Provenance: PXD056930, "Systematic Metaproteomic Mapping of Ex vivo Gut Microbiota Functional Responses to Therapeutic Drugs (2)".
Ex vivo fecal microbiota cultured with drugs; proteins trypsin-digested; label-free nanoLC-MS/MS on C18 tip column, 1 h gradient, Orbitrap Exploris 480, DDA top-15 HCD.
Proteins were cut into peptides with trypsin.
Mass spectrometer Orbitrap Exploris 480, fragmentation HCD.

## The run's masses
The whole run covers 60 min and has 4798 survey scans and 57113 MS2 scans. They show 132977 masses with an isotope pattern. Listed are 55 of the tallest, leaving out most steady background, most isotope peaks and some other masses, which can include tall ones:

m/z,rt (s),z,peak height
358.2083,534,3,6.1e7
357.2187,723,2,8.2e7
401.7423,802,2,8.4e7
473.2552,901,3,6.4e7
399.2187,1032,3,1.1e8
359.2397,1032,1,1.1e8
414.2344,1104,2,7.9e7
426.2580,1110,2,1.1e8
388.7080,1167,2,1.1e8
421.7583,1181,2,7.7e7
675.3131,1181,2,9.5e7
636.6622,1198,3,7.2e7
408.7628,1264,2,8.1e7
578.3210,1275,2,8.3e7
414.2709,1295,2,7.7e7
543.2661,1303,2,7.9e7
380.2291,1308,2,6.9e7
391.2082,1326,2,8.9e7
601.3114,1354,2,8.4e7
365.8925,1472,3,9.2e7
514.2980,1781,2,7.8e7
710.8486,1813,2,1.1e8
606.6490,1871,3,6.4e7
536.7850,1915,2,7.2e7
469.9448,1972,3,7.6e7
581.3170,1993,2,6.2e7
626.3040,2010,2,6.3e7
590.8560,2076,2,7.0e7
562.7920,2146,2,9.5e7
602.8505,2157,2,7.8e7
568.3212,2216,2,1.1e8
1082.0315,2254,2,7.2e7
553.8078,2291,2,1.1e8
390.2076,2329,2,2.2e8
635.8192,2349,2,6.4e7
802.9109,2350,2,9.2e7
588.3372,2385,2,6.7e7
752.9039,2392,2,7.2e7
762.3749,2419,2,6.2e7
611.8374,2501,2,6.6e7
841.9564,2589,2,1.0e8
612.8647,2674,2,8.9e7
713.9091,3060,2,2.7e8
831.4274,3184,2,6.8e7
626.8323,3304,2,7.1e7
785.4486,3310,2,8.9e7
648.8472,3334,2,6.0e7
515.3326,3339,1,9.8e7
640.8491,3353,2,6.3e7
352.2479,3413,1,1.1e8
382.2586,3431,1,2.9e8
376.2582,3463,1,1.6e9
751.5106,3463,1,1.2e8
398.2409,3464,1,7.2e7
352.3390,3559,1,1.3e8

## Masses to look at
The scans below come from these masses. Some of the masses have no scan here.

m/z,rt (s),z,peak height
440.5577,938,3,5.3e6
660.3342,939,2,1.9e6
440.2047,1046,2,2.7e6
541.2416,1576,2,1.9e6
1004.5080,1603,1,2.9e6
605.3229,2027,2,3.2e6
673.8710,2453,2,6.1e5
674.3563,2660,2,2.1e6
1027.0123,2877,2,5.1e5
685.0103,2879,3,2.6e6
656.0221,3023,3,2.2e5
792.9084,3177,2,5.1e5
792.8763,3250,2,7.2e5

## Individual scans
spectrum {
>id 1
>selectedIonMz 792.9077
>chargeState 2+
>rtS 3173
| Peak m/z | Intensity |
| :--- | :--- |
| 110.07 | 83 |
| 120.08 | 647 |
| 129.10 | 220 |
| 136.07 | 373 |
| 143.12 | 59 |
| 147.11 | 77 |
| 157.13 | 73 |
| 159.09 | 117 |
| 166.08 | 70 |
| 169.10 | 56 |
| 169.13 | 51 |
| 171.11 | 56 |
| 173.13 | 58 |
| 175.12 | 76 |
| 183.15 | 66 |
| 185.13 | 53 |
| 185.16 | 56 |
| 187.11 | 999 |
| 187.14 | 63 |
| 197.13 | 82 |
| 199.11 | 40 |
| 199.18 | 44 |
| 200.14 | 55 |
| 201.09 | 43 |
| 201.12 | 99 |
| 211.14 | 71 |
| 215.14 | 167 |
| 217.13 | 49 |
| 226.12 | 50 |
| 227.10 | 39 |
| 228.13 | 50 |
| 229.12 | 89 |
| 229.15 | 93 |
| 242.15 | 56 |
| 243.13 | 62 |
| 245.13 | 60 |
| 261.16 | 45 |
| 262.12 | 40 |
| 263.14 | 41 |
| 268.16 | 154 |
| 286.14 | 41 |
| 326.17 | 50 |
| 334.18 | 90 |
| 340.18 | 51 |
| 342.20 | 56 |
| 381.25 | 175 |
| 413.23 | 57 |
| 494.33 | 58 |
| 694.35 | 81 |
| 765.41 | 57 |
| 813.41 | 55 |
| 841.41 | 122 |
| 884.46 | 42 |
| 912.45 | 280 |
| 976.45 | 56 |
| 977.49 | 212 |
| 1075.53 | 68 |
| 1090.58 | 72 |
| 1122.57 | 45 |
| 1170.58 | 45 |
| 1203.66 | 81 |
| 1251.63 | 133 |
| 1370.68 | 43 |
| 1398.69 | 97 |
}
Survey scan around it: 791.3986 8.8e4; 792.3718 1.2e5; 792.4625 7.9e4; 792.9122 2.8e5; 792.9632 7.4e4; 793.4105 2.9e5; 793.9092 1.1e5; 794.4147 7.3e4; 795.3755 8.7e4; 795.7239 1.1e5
Peak assignments:
110.07 → imm(H)
120.08 → imm(F)
169.10 → y2-H2O
183.15 → int PL-CO
187.11 → y2
201.12 → a2
211.14 → int PL
215.14 → int LE-CO
217.13 → int FP-CO
229.12 → b2
243.13 → int LE
245.13 → int FP
286.14 → b3
334.18 → y3
340.18 → int PLE
694.35 → b7
813.41 → a8
841.41 → b8
884.46 → a9
912.45 → b9
1122.57 → b11
1251.63 → b12
1398.69 → b13
Shortlist:
1. LDGASLHFAPLEFPA [99%]

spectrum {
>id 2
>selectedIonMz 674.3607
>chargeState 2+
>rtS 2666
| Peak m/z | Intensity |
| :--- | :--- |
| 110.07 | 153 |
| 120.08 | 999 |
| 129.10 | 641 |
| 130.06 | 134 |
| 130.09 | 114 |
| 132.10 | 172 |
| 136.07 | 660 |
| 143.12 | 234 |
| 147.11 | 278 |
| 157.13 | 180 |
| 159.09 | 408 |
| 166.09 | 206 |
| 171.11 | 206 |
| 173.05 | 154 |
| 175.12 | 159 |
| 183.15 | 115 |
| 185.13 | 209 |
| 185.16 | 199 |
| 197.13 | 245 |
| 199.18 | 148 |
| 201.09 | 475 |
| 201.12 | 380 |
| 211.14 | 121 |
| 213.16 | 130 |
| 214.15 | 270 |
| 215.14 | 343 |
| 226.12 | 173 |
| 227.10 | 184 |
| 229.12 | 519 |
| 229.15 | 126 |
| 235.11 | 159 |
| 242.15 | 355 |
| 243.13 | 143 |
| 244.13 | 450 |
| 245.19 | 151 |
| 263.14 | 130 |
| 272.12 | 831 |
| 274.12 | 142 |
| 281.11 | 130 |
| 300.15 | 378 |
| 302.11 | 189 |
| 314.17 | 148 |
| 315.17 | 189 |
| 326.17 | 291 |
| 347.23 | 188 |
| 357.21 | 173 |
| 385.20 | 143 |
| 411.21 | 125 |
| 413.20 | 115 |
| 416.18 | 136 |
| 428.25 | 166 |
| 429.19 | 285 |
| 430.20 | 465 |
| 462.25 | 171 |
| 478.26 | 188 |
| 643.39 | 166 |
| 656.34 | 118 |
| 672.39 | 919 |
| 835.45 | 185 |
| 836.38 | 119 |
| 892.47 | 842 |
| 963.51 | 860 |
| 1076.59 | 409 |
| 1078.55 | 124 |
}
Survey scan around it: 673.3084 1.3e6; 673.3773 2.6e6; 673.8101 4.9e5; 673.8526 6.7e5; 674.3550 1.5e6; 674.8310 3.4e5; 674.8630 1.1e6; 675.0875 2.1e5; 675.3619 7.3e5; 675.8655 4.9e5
Peak assignments:
129.10 → y1-H2O
130.09 → y1-NH3
136.07 → imm(Y)
147.11 → y1
173.05 → b2
242.15 → int LAG
244.13 → a3
272.12 → b3
326.17 → int PLD
347.23 → y3
357.21 → a4
385.20 → b4
462.25 → y4
672.39 → y6
835.45 → y7
892.47 → y8
963.51 → y9
1076.59 → y10
Shortlist:
1. N[Deamidated]GVLAGYPLDSLK [98%]

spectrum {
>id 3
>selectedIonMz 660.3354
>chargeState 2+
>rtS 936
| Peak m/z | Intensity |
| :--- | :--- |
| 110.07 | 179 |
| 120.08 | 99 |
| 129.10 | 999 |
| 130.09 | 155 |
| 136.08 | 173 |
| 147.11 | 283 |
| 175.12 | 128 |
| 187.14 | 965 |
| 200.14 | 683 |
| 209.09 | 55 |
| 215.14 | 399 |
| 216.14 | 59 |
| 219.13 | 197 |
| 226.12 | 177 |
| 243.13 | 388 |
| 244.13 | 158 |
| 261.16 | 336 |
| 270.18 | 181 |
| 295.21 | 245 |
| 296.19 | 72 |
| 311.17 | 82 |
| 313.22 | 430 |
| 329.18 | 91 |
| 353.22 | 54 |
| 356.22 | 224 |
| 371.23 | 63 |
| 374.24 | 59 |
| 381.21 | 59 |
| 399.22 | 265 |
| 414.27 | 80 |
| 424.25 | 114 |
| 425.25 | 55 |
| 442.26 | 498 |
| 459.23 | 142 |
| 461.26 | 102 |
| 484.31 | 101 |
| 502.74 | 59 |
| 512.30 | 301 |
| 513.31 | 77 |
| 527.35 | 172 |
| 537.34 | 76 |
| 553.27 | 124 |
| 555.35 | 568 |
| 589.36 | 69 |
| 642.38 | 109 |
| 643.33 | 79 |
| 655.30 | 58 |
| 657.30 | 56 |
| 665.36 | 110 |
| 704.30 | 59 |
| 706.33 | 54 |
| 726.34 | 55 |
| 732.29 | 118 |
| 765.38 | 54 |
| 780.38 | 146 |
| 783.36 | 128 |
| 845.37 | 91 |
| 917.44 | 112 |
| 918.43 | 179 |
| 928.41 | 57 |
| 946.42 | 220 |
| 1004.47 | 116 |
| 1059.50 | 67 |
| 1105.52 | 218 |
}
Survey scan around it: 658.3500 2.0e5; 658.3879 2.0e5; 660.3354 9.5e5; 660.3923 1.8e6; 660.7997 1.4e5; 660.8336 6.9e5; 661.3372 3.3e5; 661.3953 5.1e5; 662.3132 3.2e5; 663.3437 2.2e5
Peak assignments:
110.07 → imm(H)
129.10 → y1-H2O
130.09 → y1-NH3
136.08 → imm(Y)
147.11 → y1
187.14 → a2
215.14 → b2
244.13 → y2-NH3
261.16 → y2
374.24 → y3
459.23 → y8^2
502.74 → y9^2
553.27 → y10^2
655.30 → b6
665.36 → y6
726.34 → b7
780.38 → y7
783.36 → b8
917.44 → y8
918.43 → a9
928.41 → b9-H2O
946.42 → b9
1004.47 → y9
1059.50 → b10
1105.52 → y10
Shortlist:
1. TITSHDAGYINK [99%]

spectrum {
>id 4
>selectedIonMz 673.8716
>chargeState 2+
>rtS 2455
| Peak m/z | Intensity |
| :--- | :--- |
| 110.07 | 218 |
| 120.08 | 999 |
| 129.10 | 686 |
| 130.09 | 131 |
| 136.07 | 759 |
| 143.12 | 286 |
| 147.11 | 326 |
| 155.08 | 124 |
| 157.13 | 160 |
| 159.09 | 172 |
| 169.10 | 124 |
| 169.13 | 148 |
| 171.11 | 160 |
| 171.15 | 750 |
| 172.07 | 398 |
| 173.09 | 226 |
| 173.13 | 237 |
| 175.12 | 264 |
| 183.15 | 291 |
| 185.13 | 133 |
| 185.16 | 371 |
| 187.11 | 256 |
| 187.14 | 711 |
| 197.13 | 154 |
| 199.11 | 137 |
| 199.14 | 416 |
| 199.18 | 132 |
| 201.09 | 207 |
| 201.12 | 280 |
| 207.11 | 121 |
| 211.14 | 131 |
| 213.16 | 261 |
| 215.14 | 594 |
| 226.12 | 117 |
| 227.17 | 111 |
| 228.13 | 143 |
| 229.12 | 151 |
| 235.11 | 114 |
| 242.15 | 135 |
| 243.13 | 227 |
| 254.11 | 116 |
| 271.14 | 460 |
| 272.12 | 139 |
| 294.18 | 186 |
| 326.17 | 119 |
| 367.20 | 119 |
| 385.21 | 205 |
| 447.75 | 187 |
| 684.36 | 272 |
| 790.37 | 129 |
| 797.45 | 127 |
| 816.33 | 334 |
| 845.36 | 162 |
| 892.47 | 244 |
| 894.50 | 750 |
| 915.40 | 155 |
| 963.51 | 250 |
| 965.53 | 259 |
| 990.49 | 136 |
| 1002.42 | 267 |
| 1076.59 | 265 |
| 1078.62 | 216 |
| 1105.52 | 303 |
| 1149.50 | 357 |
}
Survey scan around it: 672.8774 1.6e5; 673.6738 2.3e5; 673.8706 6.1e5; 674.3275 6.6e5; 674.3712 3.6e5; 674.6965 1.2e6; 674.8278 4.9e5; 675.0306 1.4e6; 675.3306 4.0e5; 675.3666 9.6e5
Compared with scan 2, the neutral mass is about 0.98 Da lighter. Recurring here: that scan's y1, y8, y9 and y10. Moved by the same mass: that scan's b2 to 172.07, b3 to 271.14.
Peak assignments:
129.10 → y1-H2O
130.09 → y1-NH3
136.07 → imm(Y)
147.11 → y1
172.07 → b2
254.11 → b3-NH3
271.14 → b3
367.20 → b4-NH3
892.47 → y8
963.51 → y9
1076.59 → y10
Shortlist:
1. NGVLAGYPLDSLK [90%]

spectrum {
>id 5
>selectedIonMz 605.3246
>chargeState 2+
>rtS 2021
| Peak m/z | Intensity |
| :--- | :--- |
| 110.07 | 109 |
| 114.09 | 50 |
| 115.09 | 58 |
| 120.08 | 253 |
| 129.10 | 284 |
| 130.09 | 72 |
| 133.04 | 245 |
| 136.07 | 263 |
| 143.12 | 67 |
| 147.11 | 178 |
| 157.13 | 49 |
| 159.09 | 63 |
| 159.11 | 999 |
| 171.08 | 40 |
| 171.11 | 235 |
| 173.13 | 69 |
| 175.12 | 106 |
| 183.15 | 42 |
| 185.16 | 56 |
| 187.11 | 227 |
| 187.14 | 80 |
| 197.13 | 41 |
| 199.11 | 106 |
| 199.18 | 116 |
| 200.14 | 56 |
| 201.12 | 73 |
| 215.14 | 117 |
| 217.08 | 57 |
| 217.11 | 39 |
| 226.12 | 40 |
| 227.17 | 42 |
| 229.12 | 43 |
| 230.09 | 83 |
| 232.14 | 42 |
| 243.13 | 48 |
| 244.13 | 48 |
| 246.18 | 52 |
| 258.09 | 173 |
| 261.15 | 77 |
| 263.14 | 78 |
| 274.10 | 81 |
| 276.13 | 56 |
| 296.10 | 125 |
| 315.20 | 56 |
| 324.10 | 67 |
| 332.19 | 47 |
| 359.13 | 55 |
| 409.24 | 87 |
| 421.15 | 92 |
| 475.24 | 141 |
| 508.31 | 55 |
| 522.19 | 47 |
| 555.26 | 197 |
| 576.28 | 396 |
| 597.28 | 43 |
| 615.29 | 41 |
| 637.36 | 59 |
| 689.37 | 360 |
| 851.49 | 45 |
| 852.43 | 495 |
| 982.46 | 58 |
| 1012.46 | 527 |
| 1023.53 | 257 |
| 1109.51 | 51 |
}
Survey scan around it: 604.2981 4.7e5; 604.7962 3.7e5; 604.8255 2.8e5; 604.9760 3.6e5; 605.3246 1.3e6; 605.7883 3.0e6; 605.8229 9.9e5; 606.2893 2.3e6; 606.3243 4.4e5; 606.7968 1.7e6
Peak assignments:
129.10 → y1-H2O
130.09 → y1-NH3
136.07 → imm(Y)
147.11 → y1
159.11 → a2
187.11 → b2
226.12 → b3-H2O
244.13 → b3
246.18 → y2
274.10 → int GDT
409.24 → y3
508.31 → y4
637.36 → y5
851.49 → y7
1023.53 → y9
Shortlist:
1. SVGDTIEVYVK [99%]

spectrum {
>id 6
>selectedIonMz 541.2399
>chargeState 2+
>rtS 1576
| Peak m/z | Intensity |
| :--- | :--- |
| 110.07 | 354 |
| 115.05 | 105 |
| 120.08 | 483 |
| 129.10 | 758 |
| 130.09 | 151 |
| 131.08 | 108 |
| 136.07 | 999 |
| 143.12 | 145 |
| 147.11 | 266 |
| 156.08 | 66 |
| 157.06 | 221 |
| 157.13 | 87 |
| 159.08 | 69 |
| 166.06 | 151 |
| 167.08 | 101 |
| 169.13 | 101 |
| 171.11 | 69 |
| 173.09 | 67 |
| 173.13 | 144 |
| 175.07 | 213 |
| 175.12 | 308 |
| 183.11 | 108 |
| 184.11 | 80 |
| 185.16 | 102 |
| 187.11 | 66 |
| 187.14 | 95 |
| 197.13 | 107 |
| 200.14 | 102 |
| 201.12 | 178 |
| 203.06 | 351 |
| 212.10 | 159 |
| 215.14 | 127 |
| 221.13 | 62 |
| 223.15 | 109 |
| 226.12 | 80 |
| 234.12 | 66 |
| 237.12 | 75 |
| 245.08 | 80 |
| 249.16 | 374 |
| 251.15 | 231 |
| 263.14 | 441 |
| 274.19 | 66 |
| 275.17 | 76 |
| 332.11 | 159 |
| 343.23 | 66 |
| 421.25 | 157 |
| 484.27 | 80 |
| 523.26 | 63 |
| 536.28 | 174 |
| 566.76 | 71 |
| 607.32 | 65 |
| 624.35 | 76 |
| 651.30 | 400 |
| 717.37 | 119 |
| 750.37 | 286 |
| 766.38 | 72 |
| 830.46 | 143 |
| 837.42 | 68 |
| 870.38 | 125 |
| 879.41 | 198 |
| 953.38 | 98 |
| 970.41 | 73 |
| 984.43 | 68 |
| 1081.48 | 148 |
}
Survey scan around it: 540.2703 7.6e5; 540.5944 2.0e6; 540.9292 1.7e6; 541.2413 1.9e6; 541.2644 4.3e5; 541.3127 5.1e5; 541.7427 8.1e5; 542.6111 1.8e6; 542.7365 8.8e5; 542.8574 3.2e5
Peak assignments:
120.08 → imm(F)
175.07 → a2
175.12 → y1
203.06 → b2
274.19 → y2
332.11 → b3
421.25 → y3
536.28 → y4
651.30 → y5
750.37 → y6
879.41 → y7
Shortlist:
1. SDEVDDFVR [99%]

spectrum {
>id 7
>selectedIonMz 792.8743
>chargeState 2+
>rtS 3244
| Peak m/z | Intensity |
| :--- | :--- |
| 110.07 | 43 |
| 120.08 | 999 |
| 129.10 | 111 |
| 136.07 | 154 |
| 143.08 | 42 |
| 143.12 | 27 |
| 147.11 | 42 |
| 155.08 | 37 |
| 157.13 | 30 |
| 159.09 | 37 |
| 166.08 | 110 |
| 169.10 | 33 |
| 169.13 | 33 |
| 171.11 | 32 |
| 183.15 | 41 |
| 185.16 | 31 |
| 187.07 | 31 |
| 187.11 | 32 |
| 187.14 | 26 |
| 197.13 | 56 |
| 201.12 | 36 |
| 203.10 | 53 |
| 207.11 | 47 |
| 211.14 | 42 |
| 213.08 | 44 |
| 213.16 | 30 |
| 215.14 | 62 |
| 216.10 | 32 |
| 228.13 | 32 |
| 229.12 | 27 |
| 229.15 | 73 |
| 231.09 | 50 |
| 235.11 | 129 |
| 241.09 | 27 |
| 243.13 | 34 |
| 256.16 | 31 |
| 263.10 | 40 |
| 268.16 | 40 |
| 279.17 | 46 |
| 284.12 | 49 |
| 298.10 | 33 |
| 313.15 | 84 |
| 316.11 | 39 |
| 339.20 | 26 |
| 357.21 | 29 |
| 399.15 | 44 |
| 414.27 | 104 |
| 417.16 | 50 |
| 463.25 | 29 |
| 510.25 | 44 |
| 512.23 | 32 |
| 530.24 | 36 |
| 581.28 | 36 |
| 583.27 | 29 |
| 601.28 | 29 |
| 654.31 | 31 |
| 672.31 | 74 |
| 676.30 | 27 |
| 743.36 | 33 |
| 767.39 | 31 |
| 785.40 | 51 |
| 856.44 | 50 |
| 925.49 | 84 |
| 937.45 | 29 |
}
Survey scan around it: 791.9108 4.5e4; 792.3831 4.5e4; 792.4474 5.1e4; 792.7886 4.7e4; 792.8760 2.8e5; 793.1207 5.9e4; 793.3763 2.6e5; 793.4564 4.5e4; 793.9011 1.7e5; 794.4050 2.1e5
Peak assignments:
120.08 → imm(F)
143.08 → b2
166.08 → y1
256.16 → b3
298.10 → int ADE-H2O
313.15 → y2
316.11 → int ADE
339.20 → b4-H2O
357.21 → b4
417.16 → int TADE
654.31 → b7-H2O
672.31 → b7
767.39 → b8-H2O
785.40 → b8
Shortlist:
1. AALTADEIATEADFF [99%]

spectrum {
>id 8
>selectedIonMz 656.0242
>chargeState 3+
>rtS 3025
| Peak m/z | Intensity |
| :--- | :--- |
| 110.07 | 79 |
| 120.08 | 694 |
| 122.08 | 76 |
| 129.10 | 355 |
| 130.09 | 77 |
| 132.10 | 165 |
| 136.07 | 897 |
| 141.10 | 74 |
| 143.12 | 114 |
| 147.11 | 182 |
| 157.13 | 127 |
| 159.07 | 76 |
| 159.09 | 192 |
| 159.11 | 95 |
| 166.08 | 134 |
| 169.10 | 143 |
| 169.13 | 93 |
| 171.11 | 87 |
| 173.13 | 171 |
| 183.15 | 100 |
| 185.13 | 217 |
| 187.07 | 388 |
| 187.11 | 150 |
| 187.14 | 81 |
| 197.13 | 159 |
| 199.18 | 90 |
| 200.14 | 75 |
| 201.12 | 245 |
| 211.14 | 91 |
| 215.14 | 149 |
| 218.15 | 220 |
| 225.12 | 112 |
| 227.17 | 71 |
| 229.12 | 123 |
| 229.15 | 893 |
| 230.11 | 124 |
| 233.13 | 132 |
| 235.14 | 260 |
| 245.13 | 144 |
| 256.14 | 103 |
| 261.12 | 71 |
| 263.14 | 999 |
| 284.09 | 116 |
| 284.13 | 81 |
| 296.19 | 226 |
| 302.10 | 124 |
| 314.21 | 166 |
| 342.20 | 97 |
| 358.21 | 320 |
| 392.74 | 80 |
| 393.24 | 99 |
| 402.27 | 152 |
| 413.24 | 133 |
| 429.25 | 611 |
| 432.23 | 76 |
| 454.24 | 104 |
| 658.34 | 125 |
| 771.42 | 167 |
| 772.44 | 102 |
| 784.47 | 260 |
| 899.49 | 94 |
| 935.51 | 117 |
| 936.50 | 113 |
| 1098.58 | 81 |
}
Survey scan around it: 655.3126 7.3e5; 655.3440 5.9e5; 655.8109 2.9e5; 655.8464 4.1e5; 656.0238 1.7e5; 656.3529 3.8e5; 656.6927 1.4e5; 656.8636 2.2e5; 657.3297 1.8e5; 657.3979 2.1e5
Peak assignments:
129.10 → y1-H2O
130.09 → y1-NH3
136.07 → imm(Y)
147.11 → y1
159.11 → y3^2
658.34 → b6
771.42 → b7
772.44 → y7
935.51 → y8
1098.58 → y9
Shortlist:
1. KSIEEALPYYENVLGLK [80%]

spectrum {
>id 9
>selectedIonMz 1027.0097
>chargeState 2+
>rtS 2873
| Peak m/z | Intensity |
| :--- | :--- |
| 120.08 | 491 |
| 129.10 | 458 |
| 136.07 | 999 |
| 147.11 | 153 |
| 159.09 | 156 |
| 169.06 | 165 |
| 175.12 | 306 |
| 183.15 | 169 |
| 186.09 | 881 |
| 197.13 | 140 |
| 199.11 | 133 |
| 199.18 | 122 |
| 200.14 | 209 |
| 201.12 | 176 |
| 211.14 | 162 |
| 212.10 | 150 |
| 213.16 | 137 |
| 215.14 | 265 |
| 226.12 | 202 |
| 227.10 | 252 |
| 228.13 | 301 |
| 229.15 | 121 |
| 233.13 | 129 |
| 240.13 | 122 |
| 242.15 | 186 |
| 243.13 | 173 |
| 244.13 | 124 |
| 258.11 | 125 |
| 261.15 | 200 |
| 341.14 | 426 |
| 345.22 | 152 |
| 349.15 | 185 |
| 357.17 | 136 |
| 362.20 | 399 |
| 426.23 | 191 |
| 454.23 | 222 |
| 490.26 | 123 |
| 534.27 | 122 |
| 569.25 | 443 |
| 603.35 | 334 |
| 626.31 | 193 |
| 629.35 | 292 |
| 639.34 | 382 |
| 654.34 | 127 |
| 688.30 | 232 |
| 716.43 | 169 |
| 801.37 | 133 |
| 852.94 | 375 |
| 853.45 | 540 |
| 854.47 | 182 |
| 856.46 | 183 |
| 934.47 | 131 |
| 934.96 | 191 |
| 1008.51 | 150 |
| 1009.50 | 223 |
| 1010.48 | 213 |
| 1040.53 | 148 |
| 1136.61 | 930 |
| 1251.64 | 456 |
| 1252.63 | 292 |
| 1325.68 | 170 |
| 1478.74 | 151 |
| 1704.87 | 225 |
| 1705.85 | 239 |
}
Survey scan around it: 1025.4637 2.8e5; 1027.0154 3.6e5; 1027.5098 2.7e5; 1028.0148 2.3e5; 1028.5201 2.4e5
Peak assignments:
129.10 → y1-H2O
136.07 → imm(Y)
147.11 → y1
159.09 → imm(W)
169.06 → b2-NH3
186.09 → b2
244.13 → y3-NH3
261.15 → y3
341.14 → int PEN
349.15 → b3
357.17 → int ENI
362.20 → y4
454.23 → int PENI
490.26 → y5
603.35 → y6
716.43 → y7
852.94 → y15^2
934.47 → y16^2
934.96 → y16^2 isotope
1136.61 → y10
1251.64 → y11
1704.87 → y15
Shortlist:
1. ANYPENIDPWHILQTGGK [99%]

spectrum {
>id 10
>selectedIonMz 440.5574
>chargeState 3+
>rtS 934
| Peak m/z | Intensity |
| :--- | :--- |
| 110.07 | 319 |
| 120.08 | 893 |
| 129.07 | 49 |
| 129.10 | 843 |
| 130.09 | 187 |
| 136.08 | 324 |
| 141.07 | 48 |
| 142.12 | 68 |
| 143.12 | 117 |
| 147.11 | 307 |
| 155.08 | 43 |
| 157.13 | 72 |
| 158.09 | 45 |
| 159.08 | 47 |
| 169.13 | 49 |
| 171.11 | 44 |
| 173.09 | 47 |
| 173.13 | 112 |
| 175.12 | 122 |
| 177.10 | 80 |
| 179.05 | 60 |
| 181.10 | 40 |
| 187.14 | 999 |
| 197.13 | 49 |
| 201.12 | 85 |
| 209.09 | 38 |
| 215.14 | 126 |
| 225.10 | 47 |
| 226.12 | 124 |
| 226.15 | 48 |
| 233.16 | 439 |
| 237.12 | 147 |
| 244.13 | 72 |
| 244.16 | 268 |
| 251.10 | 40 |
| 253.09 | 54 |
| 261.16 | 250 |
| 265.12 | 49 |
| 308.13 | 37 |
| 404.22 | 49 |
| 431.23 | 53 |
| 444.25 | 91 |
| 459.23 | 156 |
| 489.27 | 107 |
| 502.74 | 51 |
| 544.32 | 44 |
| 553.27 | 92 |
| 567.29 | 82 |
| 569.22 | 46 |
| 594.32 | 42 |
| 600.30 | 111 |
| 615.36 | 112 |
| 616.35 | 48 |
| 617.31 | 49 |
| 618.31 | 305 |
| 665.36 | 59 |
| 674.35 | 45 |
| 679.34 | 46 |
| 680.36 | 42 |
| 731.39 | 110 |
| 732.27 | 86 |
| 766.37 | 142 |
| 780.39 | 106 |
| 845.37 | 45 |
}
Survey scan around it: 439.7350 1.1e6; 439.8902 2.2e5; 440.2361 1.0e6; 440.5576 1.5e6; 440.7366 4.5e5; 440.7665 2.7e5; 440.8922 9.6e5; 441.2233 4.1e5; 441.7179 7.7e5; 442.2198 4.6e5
The same neutral mass as scan 3, in a different charge state and at about the same time. The peaks in common include scan 3's b2, y1, y2, y6, y7, y8^2, y9^2 and y10^2.
Peak assignments:
110.07 → imm(H)
129.10 → y1-H2O
130.09 → y1-NH3
136.08 → imm(Y)
147.11 → y1
187.14 → a2
197.13 → b2-H2O
215.14 → b2
244.13 → y2-NH3
261.16 → y2
459.23 → y8^2
502.74 → y9^2
553.27 → y10^2
594.32 → y5
665.36 → y6
780.39 → y7
Shortlist:
1. TITSHDAGYINK [99%]

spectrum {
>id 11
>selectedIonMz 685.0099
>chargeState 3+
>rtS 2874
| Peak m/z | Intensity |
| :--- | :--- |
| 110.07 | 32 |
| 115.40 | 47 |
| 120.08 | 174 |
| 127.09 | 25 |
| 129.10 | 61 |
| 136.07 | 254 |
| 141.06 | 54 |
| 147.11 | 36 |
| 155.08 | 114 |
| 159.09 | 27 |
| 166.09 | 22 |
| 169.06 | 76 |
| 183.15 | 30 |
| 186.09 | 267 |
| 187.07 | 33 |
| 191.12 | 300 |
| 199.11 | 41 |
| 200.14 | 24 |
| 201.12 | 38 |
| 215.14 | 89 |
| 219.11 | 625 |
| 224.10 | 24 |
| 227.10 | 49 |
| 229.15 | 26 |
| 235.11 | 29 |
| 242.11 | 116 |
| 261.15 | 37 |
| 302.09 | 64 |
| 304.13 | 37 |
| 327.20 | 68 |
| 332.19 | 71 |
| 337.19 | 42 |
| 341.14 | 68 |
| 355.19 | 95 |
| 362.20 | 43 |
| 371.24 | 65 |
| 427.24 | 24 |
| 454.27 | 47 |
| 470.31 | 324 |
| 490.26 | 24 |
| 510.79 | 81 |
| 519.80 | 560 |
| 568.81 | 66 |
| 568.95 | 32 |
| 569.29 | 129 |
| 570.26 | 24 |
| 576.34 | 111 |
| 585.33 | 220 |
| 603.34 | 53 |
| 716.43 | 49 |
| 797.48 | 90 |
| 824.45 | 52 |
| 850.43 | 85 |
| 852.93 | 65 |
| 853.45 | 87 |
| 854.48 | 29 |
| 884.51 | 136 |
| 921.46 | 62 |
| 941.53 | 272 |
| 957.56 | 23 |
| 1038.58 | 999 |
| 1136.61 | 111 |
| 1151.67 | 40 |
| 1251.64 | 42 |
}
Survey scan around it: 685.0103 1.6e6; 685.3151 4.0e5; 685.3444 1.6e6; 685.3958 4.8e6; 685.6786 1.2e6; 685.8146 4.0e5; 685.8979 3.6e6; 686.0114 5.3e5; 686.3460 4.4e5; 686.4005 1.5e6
The same neutral mass as scan 9, in a different charge state and at about the same time. Shared peaks include that scan's y3, y4, y5, y6, y7, y10, y11 and y15^2.
Peak assignments:
110.07 → imm(H)
129.10 → y1-H2O
136.07 → imm(Y)
147.11 → y1
159.09 → imm(W)
169.06 → b2-NH3
186.09 → b2
261.15 → y3
341.14 → int PEN
362.20 → y4
427.24 → y8^2
490.26 → y5
568.81 → y10^2
568.95 → y15^3
585.33 → y6-H2O
603.34 → y6
716.43 → y7
852.93 → y15^2
1136.61 → y10
1251.64 → y11
Shortlist:
1. ANYPENIDPWHILQTGGK [99%]

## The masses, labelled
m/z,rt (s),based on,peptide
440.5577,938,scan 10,TITSHDAGYINK
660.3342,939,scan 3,TITSHDAGYINK
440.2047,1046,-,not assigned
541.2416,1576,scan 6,SDEVDDFVR
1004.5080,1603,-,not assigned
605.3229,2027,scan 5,SVGDTIEVYVK
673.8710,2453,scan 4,NGVLAGYPLDSLK
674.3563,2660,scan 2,N[Deamidated]GVLAGYPLDSLK
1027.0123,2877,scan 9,ANYPENIDPWHILQTGGK
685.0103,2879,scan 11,ANYPENIDPWHILQTGGK
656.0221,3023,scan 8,KSIEEALPYYENVLGLK (uncertain)
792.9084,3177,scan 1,LDGASLHFAPLEFPA
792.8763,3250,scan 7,AALTADEIATEADFF